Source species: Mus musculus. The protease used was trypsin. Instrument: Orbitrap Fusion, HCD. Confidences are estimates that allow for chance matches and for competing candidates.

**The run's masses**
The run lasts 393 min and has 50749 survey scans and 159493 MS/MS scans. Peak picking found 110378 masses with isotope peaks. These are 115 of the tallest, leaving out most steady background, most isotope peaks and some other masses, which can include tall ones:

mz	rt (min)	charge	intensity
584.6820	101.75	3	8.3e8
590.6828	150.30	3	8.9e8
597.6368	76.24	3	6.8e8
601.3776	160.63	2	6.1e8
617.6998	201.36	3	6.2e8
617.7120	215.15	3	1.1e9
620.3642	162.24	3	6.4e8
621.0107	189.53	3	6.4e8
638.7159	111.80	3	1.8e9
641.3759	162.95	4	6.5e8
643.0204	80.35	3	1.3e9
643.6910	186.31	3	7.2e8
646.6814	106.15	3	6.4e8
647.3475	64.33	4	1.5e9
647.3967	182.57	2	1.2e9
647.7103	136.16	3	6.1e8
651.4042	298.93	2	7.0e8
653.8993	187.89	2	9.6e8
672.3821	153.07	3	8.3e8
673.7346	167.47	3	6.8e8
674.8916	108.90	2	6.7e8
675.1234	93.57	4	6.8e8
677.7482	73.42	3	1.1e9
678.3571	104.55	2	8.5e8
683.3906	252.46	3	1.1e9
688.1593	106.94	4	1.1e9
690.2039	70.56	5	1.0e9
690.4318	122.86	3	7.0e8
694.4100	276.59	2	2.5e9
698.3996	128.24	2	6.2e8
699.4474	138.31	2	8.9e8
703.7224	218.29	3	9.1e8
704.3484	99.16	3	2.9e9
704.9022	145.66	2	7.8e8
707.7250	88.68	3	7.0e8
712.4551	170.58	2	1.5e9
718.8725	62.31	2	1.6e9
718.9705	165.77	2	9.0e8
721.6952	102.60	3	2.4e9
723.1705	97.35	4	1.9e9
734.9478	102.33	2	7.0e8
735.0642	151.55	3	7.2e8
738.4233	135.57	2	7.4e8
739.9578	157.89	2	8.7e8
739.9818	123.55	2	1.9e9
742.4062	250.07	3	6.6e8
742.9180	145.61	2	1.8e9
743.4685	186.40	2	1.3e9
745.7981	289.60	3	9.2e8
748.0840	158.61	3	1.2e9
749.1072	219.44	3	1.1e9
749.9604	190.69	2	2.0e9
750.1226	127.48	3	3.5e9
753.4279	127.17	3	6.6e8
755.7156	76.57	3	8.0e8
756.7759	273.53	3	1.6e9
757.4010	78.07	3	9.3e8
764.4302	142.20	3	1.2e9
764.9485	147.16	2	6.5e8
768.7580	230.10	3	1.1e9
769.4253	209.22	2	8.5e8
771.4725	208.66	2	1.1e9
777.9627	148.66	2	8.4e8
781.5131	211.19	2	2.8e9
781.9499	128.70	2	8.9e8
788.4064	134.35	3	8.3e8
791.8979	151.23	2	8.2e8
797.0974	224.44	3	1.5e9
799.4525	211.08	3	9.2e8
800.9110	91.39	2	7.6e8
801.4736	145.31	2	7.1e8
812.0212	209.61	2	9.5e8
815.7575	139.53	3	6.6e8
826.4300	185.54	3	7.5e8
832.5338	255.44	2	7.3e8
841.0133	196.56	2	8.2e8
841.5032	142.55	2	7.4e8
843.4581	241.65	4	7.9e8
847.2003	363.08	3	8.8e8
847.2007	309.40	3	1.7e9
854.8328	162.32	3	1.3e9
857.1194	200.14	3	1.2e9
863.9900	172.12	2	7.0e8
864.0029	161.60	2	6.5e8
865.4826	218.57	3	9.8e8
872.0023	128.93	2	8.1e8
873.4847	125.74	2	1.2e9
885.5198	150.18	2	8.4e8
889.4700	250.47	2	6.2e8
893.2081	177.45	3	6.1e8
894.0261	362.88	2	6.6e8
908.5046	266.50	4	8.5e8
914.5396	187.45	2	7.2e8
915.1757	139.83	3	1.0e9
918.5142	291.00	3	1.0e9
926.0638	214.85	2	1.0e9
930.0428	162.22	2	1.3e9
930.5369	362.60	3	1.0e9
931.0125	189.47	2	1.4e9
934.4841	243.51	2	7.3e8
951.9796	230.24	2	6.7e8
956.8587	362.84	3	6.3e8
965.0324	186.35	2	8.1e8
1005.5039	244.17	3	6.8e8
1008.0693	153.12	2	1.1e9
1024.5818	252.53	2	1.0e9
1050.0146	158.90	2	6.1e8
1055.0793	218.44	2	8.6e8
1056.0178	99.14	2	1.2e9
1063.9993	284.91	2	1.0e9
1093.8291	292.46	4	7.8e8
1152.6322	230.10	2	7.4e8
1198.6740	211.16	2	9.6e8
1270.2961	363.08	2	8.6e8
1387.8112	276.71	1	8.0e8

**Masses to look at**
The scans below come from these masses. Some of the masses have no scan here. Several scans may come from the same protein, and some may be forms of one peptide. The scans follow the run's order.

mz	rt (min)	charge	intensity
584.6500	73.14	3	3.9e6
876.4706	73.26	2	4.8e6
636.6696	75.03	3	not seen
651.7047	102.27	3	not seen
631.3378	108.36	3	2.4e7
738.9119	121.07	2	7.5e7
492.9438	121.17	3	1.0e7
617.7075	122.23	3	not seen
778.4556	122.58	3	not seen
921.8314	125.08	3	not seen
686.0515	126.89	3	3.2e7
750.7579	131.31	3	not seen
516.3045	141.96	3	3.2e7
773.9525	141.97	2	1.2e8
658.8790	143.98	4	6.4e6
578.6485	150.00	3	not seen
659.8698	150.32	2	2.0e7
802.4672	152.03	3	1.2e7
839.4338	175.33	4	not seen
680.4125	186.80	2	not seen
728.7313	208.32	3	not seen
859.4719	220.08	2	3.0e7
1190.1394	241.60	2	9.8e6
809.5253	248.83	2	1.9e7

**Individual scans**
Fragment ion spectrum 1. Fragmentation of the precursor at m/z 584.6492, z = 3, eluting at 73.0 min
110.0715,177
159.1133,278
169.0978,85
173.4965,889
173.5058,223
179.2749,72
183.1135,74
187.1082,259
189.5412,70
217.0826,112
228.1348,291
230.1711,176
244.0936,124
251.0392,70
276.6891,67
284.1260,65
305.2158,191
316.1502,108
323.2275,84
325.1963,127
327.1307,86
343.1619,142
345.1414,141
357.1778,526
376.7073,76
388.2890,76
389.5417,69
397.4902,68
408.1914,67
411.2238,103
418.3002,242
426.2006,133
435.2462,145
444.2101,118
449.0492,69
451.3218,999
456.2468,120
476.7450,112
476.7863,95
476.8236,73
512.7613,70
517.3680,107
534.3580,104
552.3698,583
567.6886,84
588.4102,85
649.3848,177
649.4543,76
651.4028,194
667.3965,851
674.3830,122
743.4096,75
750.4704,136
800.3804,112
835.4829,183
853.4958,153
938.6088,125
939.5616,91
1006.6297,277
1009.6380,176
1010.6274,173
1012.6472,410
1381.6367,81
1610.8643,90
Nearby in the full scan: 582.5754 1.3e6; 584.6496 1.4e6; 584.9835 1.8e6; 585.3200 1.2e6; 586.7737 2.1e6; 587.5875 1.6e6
Putative peptide: INEVQTDVSVDTK[TMTpro] (confidence 99%)
Peak labels:
m/z 228.1348: b2
m/z 276.6891: y2^2
m/z 305.2158: cleaved tag
m/z 316.1502: internal TDV
m/z 325.1963: y3-H2O^2
m/z 327.1307: internal QTD-H2O
m/z 343.1619: internal NEV
m/z 345.1414: internal QTD
m/z 357.1778: b3
m/z 444.2101: internal VQTD
m/z 451.3218: y1
m/z 456.2468: b4
m/z 476.7863: y6^2
m/z 534.3580: y2-H2O
m/z 552.3698: y2
m/z 649.3848: y3-H2O
m/z 667.3965: y3
m/z 800.3804: b7
m/z 835.4829: y5-H2O
m/z 853.4958: y5

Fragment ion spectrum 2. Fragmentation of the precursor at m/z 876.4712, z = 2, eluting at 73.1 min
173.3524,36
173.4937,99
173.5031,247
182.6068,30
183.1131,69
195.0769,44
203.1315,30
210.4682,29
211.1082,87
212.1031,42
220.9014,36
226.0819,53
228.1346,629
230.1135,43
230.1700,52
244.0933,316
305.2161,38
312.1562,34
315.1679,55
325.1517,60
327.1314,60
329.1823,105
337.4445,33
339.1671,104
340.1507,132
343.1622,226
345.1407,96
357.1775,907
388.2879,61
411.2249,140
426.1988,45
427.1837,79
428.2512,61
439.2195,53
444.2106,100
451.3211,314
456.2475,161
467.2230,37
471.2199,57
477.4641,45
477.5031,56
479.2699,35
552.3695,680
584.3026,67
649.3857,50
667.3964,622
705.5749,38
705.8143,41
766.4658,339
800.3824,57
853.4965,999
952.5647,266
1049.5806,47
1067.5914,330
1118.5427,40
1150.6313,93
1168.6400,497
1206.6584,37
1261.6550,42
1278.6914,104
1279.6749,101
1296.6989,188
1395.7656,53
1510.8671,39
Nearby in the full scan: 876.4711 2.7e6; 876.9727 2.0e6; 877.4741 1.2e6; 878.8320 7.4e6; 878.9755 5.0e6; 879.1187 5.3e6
The same neutral mass as scan 1, in a different charge state and at about the same time. Shared peaks include scan 1's b2, b3, b4, b7, y1, y2, y3 and y5.
Putative peptide: INEVQTDVSVDTK[TMTpro] (confidence 99%)
Peak labels:
m/z 211.1082: b2-NH3
m/z 212.1031: internal QT-H2O
m/z 226.0819: internal NE-H2O
m/z 228.1346: b2
m/z 230.1135: internal QT
m/z 244.0933: internal NE
m/z 305.2161: cleaved tag
m/z 325.1517: internal NEV-H2O
m/z 327.1314: internal QTD-H2O
m/z 329.1823: a3
m/z 339.1671: b3-H2O
m/z 340.1507: b3-NH3
m/z 343.1622: internal NEV
m/z 345.1407: internal QTD
m/z 357.1775: b3
m/z 428.2512: a4
m/z 439.2195: b4-NH3
m/z 444.2106: internal VQTD
m/z 451.3211: y1
m/z 456.2475: b4
m/z 471.2199: internal NEVQ
m/z 552.3695: y2
m/z 584.3026: b5
m/z 649.3857: y3-H2O
m/z 667.3964: y3
m/z 766.4658: y4
m/z 800.3824: b7
m/z 853.4965: y5
m/z 952.5647: y6
m/z 1049.5806: y7-H2O
m/z 1067.5914: y7
m/z 1150.6313: y8-H2O
m/z 1168.6400: y8
m/z 1278.6914: y9-H2O
m/z 1279.6749: y9-NH3
m/z 1296.6989: y9
m/z 1395.7656: y10

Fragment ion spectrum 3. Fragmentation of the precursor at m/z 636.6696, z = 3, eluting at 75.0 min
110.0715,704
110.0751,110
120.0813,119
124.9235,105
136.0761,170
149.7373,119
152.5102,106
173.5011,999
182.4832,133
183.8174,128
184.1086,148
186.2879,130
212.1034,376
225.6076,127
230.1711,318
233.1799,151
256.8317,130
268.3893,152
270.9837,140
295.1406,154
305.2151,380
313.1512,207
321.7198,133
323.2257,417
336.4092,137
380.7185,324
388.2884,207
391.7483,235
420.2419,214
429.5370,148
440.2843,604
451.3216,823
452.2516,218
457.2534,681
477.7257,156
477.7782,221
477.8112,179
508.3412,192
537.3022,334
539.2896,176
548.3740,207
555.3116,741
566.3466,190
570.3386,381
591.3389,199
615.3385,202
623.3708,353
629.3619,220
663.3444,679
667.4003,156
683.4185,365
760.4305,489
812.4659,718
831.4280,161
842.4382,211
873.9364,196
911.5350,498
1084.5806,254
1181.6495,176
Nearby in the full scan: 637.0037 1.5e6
Putative peptide: [TMTpro]-DGWPAM[Oxidation]GIHGDK[TMTpro] (confidence 99%)
Peak labels:
m/z 110.0715: imm(H)
m/z 305.2151: cleaved tag
m/z 380.7185: y4^2
m/z 420.2419: b1
m/z 451.3216: y1
m/z 457.2534: y6-NH3^2
m/z 539.2896: y7^2
m/z 566.3466: y2
m/z 615.3385: precursor-CH4SO^3
m/z 623.3708: y3
m/z 663.3444: b3
m/z 760.4305: y4
m/z 831.4280: b5
m/z 1084.5806: b8-CH4SO

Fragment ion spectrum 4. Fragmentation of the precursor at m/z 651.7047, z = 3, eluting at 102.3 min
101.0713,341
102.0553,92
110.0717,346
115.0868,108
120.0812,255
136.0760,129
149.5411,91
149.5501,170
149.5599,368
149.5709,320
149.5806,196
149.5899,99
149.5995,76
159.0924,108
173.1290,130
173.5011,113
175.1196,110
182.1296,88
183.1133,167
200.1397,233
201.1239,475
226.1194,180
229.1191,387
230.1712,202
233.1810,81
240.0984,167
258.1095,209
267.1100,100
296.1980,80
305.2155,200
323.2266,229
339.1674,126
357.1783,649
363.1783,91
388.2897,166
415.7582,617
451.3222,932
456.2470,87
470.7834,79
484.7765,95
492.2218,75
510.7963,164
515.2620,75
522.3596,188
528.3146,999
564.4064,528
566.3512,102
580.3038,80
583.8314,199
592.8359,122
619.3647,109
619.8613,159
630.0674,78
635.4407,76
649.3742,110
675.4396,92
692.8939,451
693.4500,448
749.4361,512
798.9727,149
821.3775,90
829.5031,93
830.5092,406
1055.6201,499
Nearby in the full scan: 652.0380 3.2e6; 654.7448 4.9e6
Putative peptide: VEQVLSLEPQHELK[TMTpro] (confidence 99%)
Peak labels:
m/z 101.0713: imm(Q)
m/z 102.0553: imm(E)
m/z 110.0717: imm(H)
m/z 201.1239: a2
m/z 226.1194: internal PQ
m/z 229.1191: b2
m/z 240.0984: internal EQ-H2O
m/z 258.1095: internal EQ
m/z 267.1100: internal HE
m/z 305.2155: cleaved tag
m/z 339.1674: b3-H2O
m/z 357.1783: b3
m/z 363.1783: internal PQH
m/z 415.7582: y4^2
m/z 451.3222: y1
m/z 456.2470: b4
m/z 470.7834: y5-H2O^2
m/z 492.2218: internal EPQH
m/z 528.3146: y6^2
m/z 564.4064: y2
m/z 583.8314: y7-H2O^2
m/z 592.8359: y7^2
m/z 649.3742: y8^2
m/z 675.4396: y3-H2O
m/z 692.8939: y9^2
m/z 693.4500: y3
m/z 749.4361: y10^2
m/z 798.9727: y11^2
m/z 830.5092: y4
m/z 1055.6201: y6

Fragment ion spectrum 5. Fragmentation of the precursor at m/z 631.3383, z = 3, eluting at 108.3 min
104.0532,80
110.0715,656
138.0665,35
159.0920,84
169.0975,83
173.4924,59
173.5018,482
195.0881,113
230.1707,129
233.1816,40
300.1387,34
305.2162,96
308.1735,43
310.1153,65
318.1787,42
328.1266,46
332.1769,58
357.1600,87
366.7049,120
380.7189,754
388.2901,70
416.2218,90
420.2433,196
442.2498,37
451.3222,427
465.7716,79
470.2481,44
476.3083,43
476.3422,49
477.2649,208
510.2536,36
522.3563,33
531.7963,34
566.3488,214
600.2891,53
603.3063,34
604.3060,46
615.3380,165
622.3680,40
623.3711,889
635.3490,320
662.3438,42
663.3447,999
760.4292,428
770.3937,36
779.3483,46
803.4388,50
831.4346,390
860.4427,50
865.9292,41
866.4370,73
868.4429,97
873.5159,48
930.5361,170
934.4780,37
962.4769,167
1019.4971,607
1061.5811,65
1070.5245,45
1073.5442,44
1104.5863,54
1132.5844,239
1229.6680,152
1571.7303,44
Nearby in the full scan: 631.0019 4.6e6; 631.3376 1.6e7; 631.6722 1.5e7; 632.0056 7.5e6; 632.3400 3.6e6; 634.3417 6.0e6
Compared with scan 3, this peptide measures about 15.99 Da lighter. Shared peaks include that scan's b1, b3, b5, y1, y2, y3, y4 and y4^2.
Putative peptide: [TMTpro]-DGWPAMGIHGDK[TMTpro] (confidence 99%)
Peak labels:
m/z 104.0532: imm(M)
m/z 110.0715: imm(H)
m/z 159.0920: imm(W)
m/z 169.0975: internal PA
m/z 195.0881: internal HG
m/z 300.1387: internal PAM
m/z 305.2162: cleaved tag
m/z 308.1735: internal GIH
m/z 310.1153: internal HGD
m/z 357.1600: internal PAMG
m/z 380.7189: y4^2
m/z 420.2433: b1
m/z 451.3222: y1
m/z 465.7716: y6^2
m/z 470.2481: internal PAMGI
m/z 477.2649: b2
m/z 566.3488: y2
m/z 615.3380: y9^2
m/z 623.3711: y3
m/z 635.3490: a3
m/z 663.3447: b3
m/z 760.4292: y4
m/z 803.4388: a5
m/z 831.4346: b5
m/z 873.5159: y5
m/z 930.5361: y6
m/z 934.4780: a6
m/z 962.4769: b6
m/z 1019.4971: b7
m/z 1061.5811: y7
m/z 1104.5863: a8
m/z 1132.5844: b8
m/z 1229.6680: y9

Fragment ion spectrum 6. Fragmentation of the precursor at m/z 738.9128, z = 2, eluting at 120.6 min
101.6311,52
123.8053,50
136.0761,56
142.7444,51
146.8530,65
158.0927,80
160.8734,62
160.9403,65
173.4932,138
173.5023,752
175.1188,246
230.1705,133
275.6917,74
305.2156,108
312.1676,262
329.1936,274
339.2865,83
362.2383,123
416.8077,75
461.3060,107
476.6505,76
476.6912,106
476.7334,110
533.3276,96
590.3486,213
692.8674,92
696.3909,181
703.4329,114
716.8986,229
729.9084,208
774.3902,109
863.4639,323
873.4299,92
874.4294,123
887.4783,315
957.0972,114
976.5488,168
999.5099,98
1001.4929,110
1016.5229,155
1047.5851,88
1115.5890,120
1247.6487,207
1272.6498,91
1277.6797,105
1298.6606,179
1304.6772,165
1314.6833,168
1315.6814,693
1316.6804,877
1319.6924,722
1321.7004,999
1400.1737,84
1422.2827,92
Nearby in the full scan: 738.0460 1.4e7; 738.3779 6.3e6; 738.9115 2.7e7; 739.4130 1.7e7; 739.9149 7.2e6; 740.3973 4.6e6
Putative peptide: [TMTpro]-GVEIC[Carbamidomethyl]IATPGR (confidence 99%)
Peak labels:
m/z 158.0927: y1-NH3
m/z 175.1188: y1
m/z 305.2156: cleaved tag
m/z 312.1676: y3-NH3
m/z 329.1936: y3
m/z 362.2383: b1
m/z 461.3060: b2
m/z 590.3486: b3
m/z 703.4329: b4
m/z 729.9084: precursor-H2O^2
m/z 774.3902: y7
m/z 863.4639: b5
m/z 887.4783: y8
m/z 976.5488: b6
m/z 1016.5229: y9
m/z 1047.5851: b7
m/z 1115.5890: y10

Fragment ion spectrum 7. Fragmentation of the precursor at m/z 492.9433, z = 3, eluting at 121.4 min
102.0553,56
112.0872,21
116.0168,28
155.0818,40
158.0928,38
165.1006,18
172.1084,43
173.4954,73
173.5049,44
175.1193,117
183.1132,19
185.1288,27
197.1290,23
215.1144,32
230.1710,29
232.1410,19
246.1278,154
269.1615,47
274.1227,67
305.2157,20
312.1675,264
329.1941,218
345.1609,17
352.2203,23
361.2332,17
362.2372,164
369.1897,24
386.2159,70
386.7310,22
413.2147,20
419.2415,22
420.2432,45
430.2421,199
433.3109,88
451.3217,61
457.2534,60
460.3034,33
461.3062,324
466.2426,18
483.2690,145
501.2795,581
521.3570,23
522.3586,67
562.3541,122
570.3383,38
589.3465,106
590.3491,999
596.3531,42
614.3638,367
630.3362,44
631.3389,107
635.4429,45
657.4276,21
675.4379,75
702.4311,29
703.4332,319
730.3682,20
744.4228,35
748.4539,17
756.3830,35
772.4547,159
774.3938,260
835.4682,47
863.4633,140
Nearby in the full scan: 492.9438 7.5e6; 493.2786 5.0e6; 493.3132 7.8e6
The same neutral mass as scan 6, in a different charge state. Recurring here: that scan's b1, b2, b3, b4, b5, y1, y3 and y7.
Putative peptide: [TMTpro]-GVEIC[Carbamidomethyl]IATPGR (confidence 99%)
Peak labels:
m/z 102.0553: imm(E)
m/z 112.0872: imm(R-NH3)
m/z 155.0818: internal PG
m/z 158.0928: y1-NH3
m/z 165.1006: y3^2
m/z 175.1193: y1
m/z 185.1288: internal IA
m/z 215.1144: y2-NH3
m/z 232.1410: y2
m/z 246.1278: internal IC[Carbamidomethyl]-CO
m/z 274.1227: internal IC[Carbamidomethyl]
m/z 305.2157: cleaved tag
m/z 312.1675: y3-NH3
m/z 329.1941: y3
m/z 345.1609: internal C[Carbamidomethyl]IA
m/z 362.2372: b1
m/z 413.2147: y4-NH3
m/z 430.2421: y4
m/z 433.3109: a2
m/z 461.3062: b2
m/z 483.2690: y5-H2O
m/z 501.2795: y5
m/z 562.3541: a3
m/z 590.3491: b3
m/z 596.3531: y6-H2O
m/z 614.3638: y6
m/z 675.4379: a4
m/z 703.4332: b4
m/z 756.3830: y7-H2O
m/z 774.3938: y7
m/z 835.4682: a5
m/z 863.4633: b5

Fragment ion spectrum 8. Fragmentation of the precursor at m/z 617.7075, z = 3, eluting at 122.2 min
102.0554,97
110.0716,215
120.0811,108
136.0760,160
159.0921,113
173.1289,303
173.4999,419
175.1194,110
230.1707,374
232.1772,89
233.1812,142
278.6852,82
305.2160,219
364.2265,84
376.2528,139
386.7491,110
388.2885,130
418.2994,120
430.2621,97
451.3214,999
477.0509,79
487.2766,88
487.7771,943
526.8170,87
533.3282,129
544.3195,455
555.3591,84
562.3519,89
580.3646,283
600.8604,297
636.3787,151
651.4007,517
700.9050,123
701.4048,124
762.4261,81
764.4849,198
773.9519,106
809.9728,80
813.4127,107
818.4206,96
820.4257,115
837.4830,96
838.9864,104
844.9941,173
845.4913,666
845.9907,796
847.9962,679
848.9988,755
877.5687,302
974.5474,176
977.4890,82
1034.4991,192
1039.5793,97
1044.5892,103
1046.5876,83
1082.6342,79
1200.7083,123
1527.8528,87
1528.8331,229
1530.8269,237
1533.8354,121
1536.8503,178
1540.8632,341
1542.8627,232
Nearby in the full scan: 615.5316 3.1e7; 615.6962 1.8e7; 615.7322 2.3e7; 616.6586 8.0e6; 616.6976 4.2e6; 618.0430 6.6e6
Putative peptide: [TMTpro]-AEQLVEILAEK[TMTpro] (confidence 55%); or [TMTpro]-AEQLVEILEAK[TMTpro] (confidence 15%); or other (confidence 30%)
Peak labels (first sequence):
m/z 102.0554: imm(E)
m/z 305.2160: cleaved tag
m/z 376.2528: b1
m/z 451.3214: y1
m/z 562.3519: y2-H2O
m/z 580.3646: y2
m/z 651.4007: y3
m/z 764.4849: y4
m/z 877.5687: y5
m/z 974.5474: b6
m/z 1200.7083: b8

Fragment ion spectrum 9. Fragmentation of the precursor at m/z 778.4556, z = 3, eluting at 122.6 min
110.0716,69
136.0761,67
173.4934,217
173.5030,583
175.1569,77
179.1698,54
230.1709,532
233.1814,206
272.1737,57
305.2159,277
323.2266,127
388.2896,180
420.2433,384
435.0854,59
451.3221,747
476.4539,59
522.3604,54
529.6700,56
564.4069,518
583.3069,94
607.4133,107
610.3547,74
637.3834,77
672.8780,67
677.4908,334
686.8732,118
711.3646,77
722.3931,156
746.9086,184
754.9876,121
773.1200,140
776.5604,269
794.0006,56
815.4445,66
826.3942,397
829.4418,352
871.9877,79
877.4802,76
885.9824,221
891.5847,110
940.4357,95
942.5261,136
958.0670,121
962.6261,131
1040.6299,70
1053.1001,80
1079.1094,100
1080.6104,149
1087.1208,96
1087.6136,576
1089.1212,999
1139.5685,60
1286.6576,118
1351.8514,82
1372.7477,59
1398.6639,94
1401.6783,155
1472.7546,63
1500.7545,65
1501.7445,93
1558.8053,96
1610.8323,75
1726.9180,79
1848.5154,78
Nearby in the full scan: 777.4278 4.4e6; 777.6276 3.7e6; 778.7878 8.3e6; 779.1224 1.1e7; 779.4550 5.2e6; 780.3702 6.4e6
Putative peptide: none found
Some peaks fit a peptide that may have been co-isolated: [TMTpro]-DYQDNK[TMTpro]ADVILK[TMTpro], charge 3, m/z 778.79; its peaks: y1 451.3221, y2 564.4069, b2 583.3069, y3 677.4908, b3 711.3646, y4 776.5604, b4 826.3942, y5 891.5847, b5 940.4357, y6 962.6261, b8 1558.8053

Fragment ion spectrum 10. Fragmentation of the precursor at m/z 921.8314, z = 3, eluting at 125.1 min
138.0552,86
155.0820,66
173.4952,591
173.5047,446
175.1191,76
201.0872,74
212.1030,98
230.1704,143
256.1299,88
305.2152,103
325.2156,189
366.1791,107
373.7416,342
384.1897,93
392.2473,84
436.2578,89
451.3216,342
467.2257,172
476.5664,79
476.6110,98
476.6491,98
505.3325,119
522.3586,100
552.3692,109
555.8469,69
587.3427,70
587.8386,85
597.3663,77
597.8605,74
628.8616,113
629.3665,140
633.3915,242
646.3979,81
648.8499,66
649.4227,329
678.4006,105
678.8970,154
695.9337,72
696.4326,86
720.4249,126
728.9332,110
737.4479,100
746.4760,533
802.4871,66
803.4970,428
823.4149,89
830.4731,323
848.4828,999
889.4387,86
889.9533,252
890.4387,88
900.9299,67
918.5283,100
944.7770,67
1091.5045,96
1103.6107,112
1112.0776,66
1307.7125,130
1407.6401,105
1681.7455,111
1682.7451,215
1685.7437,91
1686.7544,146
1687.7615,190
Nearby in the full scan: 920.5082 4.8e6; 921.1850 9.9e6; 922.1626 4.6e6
Putative peptide: [TMTpro]-SLQSQPGTQTLAEAEDGPPTK[TMTpro] (confidence 99%)
Peak labels:
m/z 155.0820: internal PG
m/z 201.0872: internal AE
m/z 256.1299: internal PGT
m/z 305.2152: cleaved tag
m/z 325.2156: y3^2
m/z 373.7416: y4^2
m/z 384.1897: internal QPGT
m/z 392.2473: b1
m/z 451.3216: y1
m/z 505.3325: b2
m/z 552.3692: y2
m/z 633.3915: b3
m/z 649.4227: y3
m/z 720.4249: b4
m/z 746.4760: y4
m/z 803.4970: y5
m/z 830.4731: b5-H2O
m/z 848.4828: b5
m/z 918.5283: y6
m/z 1103.6107: b8

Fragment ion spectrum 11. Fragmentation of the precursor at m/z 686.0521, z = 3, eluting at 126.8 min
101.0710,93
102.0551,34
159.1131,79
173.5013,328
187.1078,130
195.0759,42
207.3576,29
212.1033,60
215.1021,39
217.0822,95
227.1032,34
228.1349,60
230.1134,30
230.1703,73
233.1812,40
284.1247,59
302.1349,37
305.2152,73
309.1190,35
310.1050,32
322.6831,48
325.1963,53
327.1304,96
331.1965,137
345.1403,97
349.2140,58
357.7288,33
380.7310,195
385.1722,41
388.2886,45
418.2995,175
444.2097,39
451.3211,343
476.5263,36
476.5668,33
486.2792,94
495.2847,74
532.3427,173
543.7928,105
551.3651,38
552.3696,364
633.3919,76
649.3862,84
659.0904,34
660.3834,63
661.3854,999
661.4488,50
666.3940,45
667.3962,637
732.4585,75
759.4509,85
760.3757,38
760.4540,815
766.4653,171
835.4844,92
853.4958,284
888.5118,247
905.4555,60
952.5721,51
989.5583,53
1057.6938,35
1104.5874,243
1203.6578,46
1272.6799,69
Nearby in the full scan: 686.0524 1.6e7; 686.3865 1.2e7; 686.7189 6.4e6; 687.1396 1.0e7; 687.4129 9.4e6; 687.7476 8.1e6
Relative to scan 2, this peptide measures about 304.21 Da heavier. The peaks in common include scan 2's y1, y2, y3, y4, y5 and y6. Moved by the same mass: scan 2's b2 to 532.3427, b3 to 661.3854, b4 to 760.4540, b5 to 888.5118, b7 to 1104.5874.
Putative peptide: [TMTpro]-INEVQTDVSVDTK[TMTpro] (confidence 99%)
Peak labels:
m/z 101.0710: imm(Q)
m/z 102.0551: imm(E)
m/z 159.1131: internal VS-CO
m/z 187.1078: internal VS
m/z 212.1033: internal QT-H2O
m/z 215.1021: internal DV
m/z 217.0822: internal TD
m/z 228.1349: internal VQ
m/z 230.1134: internal QT
m/z 284.1247: internal DVS-H2O
m/z 302.1349: internal DVS
m/z 305.2152: cleaved tag
m/z 325.1963: y3-H2O^2
m/z 327.1304: internal QTD-H2O
m/z 345.1403: internal QTD
m/z 418.2995: b1
m/z 444.2097: internal VQTD
m/z 451.3211: y1
m/z 532.3427: b2
m/z 552.3696: y2
m/z 633.3919: a3
m/z 649.3862: y3-H2O
m/z 661.3854: b3
m/z 667.3962: y3
m/z 732.4585: a4
m/z 760.4540: b4
m/z 766.4653: y4
m/z 835.4844: y5-H2O
m/z 853.4958: y5
m/z 888.5118: b5
m/z 952.5721: y6
m/z 989.5583: b6
m/z 1104.5874: b7
m/z 1203.6578: b8
m/z 1272.6799: b9-H2O

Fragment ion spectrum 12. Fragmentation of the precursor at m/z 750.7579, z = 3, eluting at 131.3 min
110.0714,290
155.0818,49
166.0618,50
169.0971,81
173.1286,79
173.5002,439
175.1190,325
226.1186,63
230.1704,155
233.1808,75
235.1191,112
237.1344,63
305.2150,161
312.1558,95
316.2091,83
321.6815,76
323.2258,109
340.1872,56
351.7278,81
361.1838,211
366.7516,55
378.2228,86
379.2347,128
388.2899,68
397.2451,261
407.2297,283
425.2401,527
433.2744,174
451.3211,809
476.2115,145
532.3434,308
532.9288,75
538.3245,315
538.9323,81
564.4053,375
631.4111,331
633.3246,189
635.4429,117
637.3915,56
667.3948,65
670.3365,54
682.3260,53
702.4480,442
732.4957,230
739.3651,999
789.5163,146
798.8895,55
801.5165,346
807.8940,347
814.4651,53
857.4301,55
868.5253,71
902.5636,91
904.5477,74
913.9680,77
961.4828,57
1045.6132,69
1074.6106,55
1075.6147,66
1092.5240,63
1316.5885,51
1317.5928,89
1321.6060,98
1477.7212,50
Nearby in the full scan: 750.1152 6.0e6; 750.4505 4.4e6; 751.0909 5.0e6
Putative peptide: [TMTpro]-QVVAVTGDGTNDGPALK[TMTpro] (confidence 99%)
Peak labels:
m/z 226.1186: internal GPA
m/z 305.2150: cleaved tag
m/z 366.7516: y4^2
m/z 433.2744: b1
m/z 451.3211: y1
m/z 532.3434: b2
m/z 564.4053: y2
m/z 631.4111: b3
m/z 635.4429: y3
m/z 702.4480: b4
m/z 732.4957: y4
m/z 789.5163: y5
m/z 801.5165: b5
m/z 902.5636: b6
m/z 904.5477: y6
m/z 1074.6106: b8
m/z 1075.6147: b8+i

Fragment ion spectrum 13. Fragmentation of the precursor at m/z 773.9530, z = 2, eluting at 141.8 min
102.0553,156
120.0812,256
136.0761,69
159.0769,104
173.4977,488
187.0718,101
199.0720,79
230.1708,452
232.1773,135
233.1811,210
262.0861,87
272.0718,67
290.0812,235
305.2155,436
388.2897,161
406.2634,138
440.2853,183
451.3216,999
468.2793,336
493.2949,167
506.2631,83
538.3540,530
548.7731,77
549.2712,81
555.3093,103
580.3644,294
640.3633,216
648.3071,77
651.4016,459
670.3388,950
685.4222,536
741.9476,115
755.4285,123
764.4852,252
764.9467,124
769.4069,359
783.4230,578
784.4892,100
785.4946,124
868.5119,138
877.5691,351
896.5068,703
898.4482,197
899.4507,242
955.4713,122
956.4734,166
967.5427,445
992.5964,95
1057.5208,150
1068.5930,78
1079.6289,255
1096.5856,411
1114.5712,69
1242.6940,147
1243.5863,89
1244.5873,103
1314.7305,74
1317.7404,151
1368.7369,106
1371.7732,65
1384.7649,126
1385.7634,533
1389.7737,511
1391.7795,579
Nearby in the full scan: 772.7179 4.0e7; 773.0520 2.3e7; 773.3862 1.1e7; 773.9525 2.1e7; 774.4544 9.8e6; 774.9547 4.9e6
Putative peptide: [TMTpro]-VTDYIAEK[TMTpro] (confidence 15%); or AEQLVEILEAK[TMTpro] (confidence 15%); or other (confidence 70%)
Peak labels (first sequence):
m/z 102.0553: imm(E)
m/z 136.0761: imm(Y)
m/z 305.2155: cleaved tag
m/z 451.3216: y1
m/z 580.3644: y2
m/z 651.4016: y3
m/z 755.4285: a4
m/z 764.4852: y4
m/z 764.9467: precursor-H2O^2
m/z 783.4230: b4
m/z 868.5119: a5
m/z 896.5068: b5
m/z 967.5427: b6
m/z 1068.5930: a7
m/z 1096.5856: b7

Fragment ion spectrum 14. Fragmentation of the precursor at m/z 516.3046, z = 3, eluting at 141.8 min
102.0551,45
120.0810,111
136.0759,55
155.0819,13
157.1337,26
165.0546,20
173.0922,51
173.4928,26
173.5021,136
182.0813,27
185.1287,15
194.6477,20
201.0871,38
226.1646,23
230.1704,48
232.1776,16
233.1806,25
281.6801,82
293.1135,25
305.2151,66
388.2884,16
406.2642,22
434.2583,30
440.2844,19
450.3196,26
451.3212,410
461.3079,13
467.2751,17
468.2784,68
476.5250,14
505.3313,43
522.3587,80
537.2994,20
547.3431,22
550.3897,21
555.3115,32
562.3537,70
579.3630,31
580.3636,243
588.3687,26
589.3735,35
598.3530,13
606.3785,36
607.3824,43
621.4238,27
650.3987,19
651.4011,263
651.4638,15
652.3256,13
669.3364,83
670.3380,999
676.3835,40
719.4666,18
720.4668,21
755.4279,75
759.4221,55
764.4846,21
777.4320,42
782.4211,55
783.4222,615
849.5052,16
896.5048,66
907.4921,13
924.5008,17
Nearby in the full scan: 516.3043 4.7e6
Putative peptide: AEQLVEILEAK[TMTpro] (confidence 85%); or [TMTpro]-VTDYIAEK[TMTpro] (confidence 10%)
Peak labels (first sequence):
m/z 102.0551: imm(E)
m/z 173.0922: a2
m/z 201.0871: b2
m/z 226.1646: y1^2
m/z 305.2151: cleaved tag
m/z 451.3212: y1
m/z 505.3313: y2-NH3
m/z 522.3587: y2
m/z 651.4011: y3
m/z 652.3256: b6-H2O
m/z 670.3380: b6
m/z 755.4279: a7
m/z 764.4846: y4
m/z 783.4222: b7
m/z 896.5048: b8

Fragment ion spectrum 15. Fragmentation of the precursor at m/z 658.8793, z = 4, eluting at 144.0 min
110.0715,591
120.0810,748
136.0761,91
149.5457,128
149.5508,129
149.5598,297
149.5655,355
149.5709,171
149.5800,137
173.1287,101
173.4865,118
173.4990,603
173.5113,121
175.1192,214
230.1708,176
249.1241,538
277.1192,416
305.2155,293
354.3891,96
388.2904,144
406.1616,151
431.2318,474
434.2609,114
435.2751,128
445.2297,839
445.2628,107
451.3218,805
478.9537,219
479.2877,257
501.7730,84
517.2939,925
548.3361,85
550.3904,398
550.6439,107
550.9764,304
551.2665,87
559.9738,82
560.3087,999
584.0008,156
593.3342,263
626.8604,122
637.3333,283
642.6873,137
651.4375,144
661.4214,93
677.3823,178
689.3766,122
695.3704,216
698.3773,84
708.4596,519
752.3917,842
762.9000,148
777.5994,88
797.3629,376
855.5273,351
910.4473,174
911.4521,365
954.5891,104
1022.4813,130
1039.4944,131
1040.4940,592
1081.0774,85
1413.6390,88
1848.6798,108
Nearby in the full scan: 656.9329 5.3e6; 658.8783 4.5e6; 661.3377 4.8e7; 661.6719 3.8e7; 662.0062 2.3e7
Putative peptide: [TMTpro]-EFGGGHIK[TMTpro]DEVFGTVK[TMTpro] (confidence 99%)
Peak labels:
m/z 110.0715: imm(H)
m/z 120.0810: imm(F)
m/z 305.2155: cleaved tag
m/z 434.2609: b1
m/z 445.2297: b6^2
m/z 451.3218: y1
m/z 478.9537: b8^3
m/z 479.2877: b8^3+i
m/z 501.7730: b7^2
m/z 517.2939: b9^3
m/z 548.3361: internal K[TMTpro]D
m/z 550.3904: y2
m/z 560.3087: b10^3
m/z 593.3342: b11^3
m/z 651.4375: y3
m/z 661.4214: internal IK[TMTpro]D
m/z 677.3823: internal K[TMTpro]DE
m/z 695.3704: b4
m/z 708.4596: y4
m/z 752.3917: b5
m/z 855.5273: y5
m/z 954.5891: y6

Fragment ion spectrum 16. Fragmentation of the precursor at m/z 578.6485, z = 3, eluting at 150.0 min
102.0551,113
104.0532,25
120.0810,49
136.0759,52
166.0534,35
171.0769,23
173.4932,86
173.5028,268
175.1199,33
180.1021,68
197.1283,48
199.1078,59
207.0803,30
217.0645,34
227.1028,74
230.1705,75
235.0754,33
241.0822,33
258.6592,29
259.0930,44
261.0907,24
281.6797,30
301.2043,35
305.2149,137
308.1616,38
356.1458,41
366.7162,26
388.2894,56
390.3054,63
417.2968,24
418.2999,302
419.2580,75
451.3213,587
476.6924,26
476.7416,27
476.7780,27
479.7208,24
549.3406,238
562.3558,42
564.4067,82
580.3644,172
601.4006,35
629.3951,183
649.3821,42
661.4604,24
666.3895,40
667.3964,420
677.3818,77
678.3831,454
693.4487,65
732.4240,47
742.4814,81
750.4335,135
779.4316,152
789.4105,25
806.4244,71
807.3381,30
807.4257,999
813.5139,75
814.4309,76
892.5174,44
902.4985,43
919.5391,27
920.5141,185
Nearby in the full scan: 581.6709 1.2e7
Putative peptide: [TMTpro]-LMEEIM[Oxidation]SEK[TMTpro] (confidence 99%)
Peak labels:
m/z 102.0551: imm(E)
m/z 104.0532: imm(M)
m/z 207.0803: internal M[Oxidation]S-CO
m/z 217.0645: internal M[Oxidation]S-H2O
m/z 235.0754: internal M[Oxidation]S
m/z 241.0822: internal EE-H2O
m/z 259.0930: internal EE
m/z 261.0907: internal ME
m/z 281.6797: y2-H2O^2
m/z 305.2149: cleaved tag
m/z 390.3054: a1
m/z 418.2999: b1
m/z 451.3213: y1
m/z 549.3406: b2
m/z 562.3558: y2-H2O
m/z 580.3644: y2
m/z 649.3821: y3-H2O
m/z 667.3964: y3
m/z 678.3831: b3
m/z 750.4335: y4-CH4SO
m/z 779.4316: a4
m/z 789.4105: b4-H2O
m/z 807.4257: b4
m/z 814.4309: y4
m/z 892.5174: a5
m/z 902.4985: b5-H2O
m/z 920.5141: b5

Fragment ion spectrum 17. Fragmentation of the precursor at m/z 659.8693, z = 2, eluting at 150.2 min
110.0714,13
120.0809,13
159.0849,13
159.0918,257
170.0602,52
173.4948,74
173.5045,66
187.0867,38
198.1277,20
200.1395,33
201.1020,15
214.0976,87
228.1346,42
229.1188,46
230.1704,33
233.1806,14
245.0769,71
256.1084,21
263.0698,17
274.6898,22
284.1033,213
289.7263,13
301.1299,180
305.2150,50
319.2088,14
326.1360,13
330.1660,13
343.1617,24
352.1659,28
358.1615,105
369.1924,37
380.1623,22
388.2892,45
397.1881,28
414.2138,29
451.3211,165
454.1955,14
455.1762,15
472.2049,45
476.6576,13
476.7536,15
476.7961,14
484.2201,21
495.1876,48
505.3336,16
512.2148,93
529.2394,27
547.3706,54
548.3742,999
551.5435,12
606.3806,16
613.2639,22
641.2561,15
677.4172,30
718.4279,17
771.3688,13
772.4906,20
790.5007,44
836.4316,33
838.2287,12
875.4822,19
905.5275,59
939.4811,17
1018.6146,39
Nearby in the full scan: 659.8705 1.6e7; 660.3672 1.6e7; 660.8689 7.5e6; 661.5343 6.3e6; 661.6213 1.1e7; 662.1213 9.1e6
Putative peptide: WNLDELPK[TMTpro] (confidence 98%)
Peak labels:
m/z 159.0918: imm(W)
m/z 200.1395: internal NL-CO
m/z 228.1346: internal NL
m/z 229.1188: internal LD
m/z 245.0769: internal DE
m/z 284.1033: b2-NH3
m/z 301.1299: b2
m/z 305.2150: cleaved tag
m/z 343.1617: internal NLD
m/z 358.1615: internal LDE
m/z 397.1881: b3-NH3
m/z 414.2138: b3
m/z 451.3211: y1
m/z 472.2049: internal NLDE
m/z 512.2148: b4-NH3
m/z 529.2394: b4
m/z 548.3742: y2
m/z 641.2561: b5-NH3
m/z 771.3688: b6
m/z 772.4906: y4-H2O
m/z 790.5007: y4
m/z 905.5275: y5
m/z 1018.6146: y6

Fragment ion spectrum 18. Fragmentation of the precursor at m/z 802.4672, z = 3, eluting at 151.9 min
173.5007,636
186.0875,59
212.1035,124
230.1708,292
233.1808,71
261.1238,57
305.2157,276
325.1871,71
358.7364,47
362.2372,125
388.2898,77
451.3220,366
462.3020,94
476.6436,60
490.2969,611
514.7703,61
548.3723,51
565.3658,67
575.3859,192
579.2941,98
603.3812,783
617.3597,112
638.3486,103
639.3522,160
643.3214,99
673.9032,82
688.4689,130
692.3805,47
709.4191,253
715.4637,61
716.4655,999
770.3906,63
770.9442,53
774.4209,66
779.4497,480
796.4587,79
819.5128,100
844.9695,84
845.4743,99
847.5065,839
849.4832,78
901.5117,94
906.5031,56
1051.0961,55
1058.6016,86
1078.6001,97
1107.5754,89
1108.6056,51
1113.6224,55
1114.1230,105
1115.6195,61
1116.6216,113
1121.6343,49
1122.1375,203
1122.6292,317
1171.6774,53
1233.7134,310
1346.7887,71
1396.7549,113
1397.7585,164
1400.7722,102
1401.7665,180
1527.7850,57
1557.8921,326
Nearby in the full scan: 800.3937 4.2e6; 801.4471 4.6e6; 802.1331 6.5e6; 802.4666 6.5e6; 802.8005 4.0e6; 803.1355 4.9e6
Putative peptide: [TMTpro]-GQILWFRGLNRIQ[Deamidated]TQIR isolated at M+1 (confidence 15%); or [TMTpro]-GQILWFRGLNRIQTQ[Deamidated]IR isolated at M+1 (confidence 15%); or [TMTpro]-GQILWFRGLN[Deamidated]RIQTQIR isolated at M+1 (confidence 10%); or other (confidence 60%)
Peak labels (first sequence):
m/z 305.2157: cleaved tag
m/z 362.2372: b1
m/z 462.3020: a2
m/z 490.2969: b2
m/z 575.3859: a3
m/z 603.3812: b3
m/z 688.4689: a4
m/z 716.4655: b4
m/z 796.4587: precursor-NH3^3
m/z 844.9695: y13^2
m/z 845.4743: y13^2+i
m/z 901.5117: y14^2

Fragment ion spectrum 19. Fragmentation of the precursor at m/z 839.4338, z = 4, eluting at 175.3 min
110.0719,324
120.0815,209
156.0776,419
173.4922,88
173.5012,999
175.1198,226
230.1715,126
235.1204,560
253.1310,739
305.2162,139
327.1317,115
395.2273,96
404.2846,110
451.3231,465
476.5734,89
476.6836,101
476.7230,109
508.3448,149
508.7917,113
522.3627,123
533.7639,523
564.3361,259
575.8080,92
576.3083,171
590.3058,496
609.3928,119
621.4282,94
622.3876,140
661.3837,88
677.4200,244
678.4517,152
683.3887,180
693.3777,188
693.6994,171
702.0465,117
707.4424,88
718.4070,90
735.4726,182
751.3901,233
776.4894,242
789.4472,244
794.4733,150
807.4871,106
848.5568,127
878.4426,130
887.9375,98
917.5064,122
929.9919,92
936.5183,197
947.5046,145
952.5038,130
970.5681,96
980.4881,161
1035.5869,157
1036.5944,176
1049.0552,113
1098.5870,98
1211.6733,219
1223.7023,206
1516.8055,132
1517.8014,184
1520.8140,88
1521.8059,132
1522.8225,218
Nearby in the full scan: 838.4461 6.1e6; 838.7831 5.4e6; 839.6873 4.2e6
Putative peptide: [TMTpro]-TSAETADVATSELLVNQASTNPVPGDGLHR (confidence 60%); or other (confidence 40%)
Peak labels:
m/z 110.0719: imm(H)
m/z 175.1198: y1
m/z 305.2162: cleaved tag
m/z 564.3361: b3
m/z 693.3777: b4
m/z 751.3901: y7
m/z 947.5046: y9
m/z 980.4881: b7

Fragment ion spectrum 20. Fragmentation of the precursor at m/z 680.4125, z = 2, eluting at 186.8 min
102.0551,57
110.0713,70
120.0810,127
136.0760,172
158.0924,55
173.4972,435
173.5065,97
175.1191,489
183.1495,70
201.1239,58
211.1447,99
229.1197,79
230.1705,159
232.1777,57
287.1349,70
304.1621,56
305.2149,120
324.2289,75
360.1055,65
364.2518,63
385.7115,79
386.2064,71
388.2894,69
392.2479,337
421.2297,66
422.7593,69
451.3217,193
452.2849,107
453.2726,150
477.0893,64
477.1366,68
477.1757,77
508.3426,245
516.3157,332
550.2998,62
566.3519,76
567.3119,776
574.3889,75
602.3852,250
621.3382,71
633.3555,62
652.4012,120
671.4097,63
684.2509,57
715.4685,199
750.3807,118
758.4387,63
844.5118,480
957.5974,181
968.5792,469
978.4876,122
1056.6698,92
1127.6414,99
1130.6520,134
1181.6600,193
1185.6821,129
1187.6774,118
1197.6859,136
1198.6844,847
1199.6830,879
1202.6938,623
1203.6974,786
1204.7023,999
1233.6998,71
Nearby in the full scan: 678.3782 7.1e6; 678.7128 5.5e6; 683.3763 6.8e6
Putative peptide: [TMTpro]-SPLLEIVER (confidence 99%)
Peak labels:
m/z 102.0551: imm(E)
m/z 158.0924: y1-NH3
m/z 175.1191: y1
m/z 287.1349: y2-NH3
m/z 304.1621: y2
m/z 305.2149: cleaved tag
m/z 324.2289: internal PLL
m/z 364.2518: a1
m/z 386.2064: y3-NH3
m/z 392.2479: b1
m/z 453.2726: internal PLLE
m/z 516.3157: y4
m/z 566.3519: internal PLLEI
m/z 574.3889: a3
m/z 602.3852: b3
m/z 671.4097: precursor-H2O^2
m/z 715.4685: b4
m/z 758.4387: y6
m/z 844.5118: b5
m/z 957.5974: b6
m/z 968.5792: y8
m/z 1056.6698: b7

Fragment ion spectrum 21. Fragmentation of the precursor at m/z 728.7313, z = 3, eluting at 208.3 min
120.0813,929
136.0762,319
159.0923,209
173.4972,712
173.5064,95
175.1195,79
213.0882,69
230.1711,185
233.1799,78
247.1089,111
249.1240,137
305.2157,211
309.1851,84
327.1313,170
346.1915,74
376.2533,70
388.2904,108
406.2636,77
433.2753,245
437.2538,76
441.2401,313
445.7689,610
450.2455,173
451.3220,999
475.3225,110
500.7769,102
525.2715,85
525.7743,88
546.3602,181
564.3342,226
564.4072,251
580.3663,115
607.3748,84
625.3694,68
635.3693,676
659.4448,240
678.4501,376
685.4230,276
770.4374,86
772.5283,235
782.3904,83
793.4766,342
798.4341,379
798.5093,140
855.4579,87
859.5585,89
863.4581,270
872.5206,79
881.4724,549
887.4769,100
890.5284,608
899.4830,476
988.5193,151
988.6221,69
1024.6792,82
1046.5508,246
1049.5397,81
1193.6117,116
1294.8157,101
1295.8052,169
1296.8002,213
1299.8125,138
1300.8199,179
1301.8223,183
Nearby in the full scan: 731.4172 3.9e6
Putative peptide: [TMTpro]-TGTAYTFFTPN[Deamidated]NIK[TMTpro] (confidence 98%)
Peak labels:
m/z 120.0813: imm(F)
m/z 136.0762: imm(Y)
m/z 213.0882: internal PN[Deamidated]
m/z 249.1240: internal TF
m/z 305.2157: cleaved tag
m/z 327.1313: internal PN[Deamidated]N
m/z 406.2636: b1
m/z 437.2538: y5-NH3^2
m/z 445.7689: y5^2
m/z 451.3220: y1
m/z 564.3342: b3
m/z 564.4072: y2
m/z 607.3748: a4
m/z 635.3693: b4
m/z 678.4501: y3
m/z 770.4374: a5
m/z 793.4766: y4
m/z 798.4341: b5
m/z 881.4724: b6-H2O
m/z 890.5284: y5
m/z 899.4830: b6
m/z 1046.5508: b7
m/z 1193.6117: b8

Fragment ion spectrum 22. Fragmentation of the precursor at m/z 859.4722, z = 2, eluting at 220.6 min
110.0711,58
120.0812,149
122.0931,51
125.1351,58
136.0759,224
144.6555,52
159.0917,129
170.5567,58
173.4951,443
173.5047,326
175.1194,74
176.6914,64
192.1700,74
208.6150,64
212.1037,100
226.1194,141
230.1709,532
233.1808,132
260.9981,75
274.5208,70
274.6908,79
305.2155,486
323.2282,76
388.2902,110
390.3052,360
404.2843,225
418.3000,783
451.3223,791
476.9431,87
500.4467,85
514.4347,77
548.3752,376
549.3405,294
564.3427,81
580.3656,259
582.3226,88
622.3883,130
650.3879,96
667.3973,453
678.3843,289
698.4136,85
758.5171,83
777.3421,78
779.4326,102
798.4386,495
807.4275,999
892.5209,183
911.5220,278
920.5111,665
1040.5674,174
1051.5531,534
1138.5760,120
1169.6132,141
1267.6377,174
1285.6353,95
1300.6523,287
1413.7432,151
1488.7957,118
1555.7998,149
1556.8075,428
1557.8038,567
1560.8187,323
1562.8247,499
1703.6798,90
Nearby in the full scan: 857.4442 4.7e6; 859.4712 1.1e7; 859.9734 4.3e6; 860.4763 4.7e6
Relative to scan 16, this peptide measures about 15.99 Da lighter. Shared peaks include that scan's b1, b2, b3, b4, b5, y1, y2 and y3. Moved by the same mass: scan 16's y4 to 798.4386.
Putative peptide: [TMTpro]-LMEEIMSEK[TMTpro] (confidence 99%)
Peak labels:
m/z 305.2155: cleaved tag
m/z 390.3052: a1
m/z 418.3000: b1
m/z 451.3223: y1
m/z 549.3405: b2
m/z 580.3656: y2
m/z 650.3879: a3
m/z 667.3973: y3
m/z 678.3843: b3
m/z 779.4326: a4
m/z 798.4386: y4
m/z 807.4275: b4
m/z 892.5209: a5
m/z 911.5220: y5
m/z 920.5111: b5
m/z 1040.5674: y6
m/z 1051.5531: b6
m/z 1138.5760: b7
m/z 1169.6132: y7
m/z 1267.6377: b8
m/z 1300.6523: y8

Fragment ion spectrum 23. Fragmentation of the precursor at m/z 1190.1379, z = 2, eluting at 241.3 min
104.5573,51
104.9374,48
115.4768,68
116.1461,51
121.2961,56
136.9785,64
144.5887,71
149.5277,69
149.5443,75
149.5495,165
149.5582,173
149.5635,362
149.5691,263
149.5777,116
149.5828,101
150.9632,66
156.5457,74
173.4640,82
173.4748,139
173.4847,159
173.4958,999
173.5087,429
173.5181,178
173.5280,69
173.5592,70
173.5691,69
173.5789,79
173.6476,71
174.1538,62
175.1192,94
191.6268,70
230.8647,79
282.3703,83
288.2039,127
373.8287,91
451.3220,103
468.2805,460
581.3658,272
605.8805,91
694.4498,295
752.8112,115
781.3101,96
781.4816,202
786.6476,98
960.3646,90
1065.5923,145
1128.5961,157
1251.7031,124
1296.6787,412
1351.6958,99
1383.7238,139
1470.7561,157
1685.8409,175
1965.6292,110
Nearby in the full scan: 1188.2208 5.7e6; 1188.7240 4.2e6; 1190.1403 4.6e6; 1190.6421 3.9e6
Putative peptide: [TMTpro]-YLLSQSSPAPLTAAEEELR (confidence 99%)
Peak labels:
m/z 175.1192: y1
m/z 288.2039: y2
m/z 468.2805: b1
m/z 581.3658: b2
m/z 694.4498: b3
m/z 781.4816: b4
m/z 1065.5923: b7-H2O
m/z 1128.5961: y10
m/z 1251.7031: b9
m/z 1296.6787: y12
m/z 1383.7238: y13
m/z 1470.7561: y14
m/z 1685.8409: y16

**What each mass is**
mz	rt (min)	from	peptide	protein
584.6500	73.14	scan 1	INEVQTDVSVDTK[TMTpro]	Twf1
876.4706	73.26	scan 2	INEVQTDVSVDTK[TMTpro]	Twf1
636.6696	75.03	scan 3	[TMTpro]-DGWPAM[Oxidation]GIHGDK[TMTpro]	Ddx5
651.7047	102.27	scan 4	VEQVLSLEPQHELK[TMTpro]	Vapb
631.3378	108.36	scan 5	[TMTpro]-DGWPAMGIHGDK[TMTpro]	Ddx5
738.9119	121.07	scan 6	[TMTpro]-GVEIC[Carbamidomethyl]IATPGR	Ddx5 (or a close relative)
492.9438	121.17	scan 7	[TMTpro]-GVEIC[Carbamidomethyl]IATPGR	Ddx5 (or a close relative)
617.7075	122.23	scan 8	[TMTpro]-AEQLVEILAEK[TMTpro] (uncertain)	-
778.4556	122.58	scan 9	unlabelled	-
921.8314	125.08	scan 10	[TMTpro]-SLQSQPGTQTLAEAEDGPPTK[TMTpro]	Toe1
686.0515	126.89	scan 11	[TMTpro]-INEVQTDVSVDTK[TMTpro]	Twf1
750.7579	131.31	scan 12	[TMTpro]-QVVAVTGDGTNDGPALK[TMTpro]	Atp2b1 (or a close relative)
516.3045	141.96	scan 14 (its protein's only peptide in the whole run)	AEQLVEILEAK[TMTpro]	Cyp46a1 (rests on one peptide)
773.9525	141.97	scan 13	[TMTpro]-VTDYIAEK[TMTpro] (only a guess)	Exoc7, if the peptide is right
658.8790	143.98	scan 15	[TMTpro]-EFGGGHIK[TMTpro]DEVFGTVK[TMTpro]	Twf1
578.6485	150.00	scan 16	[TMTpro]-LMEEIM[Oxidation]SEK[TMTpro]	Ddx5
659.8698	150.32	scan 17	WNLDELPK[TMTpro]	Ddx5
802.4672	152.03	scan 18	[TMTpro]-GQILWFRGLNRIQ[Deamidated]TQIR isolated at M+1 (only a guess)	Atp2b1 (or a close relative), if the peptide is right
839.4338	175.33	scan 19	[TMTpro]-TSAETADVATSELLVNQASTNPVPGDGLHR (uncertain)	Toe1, if the peptide is right
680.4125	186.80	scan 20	[TMTpro]-SPLLEIVER	Twf1
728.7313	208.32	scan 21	[TMTpro]-TGTAYTFFTPN[Deamidated]NIK[TMTpro]	Ddx5
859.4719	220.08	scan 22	[TMTpro]-LMEEIMSEK[TMTpro]	Ddx5
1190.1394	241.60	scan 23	[TMTpro]-YLLSQSSPAPLTAAEEELR	Twf1
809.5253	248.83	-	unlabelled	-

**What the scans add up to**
- Scans 1, 2, 11, 15, 20 and 23: 4 peptides of Twinfilin-1 (Twf1, Q91YR1). These scans cover residues 111-126, 137-155, 159-171 and 277-285 of its 350 residues.
- Scans 3, 5, 6, 7, 16, 17, 21 and 22: 5 peptides of Probable ATP-dependent RNA helicase DDX5 (Ddx5, Q61656). These scans cover residues 46-53, 217-227, 332-340, 364-375 and 438-451 of its 614 residues. 1 of the peptides could also come from a close relative.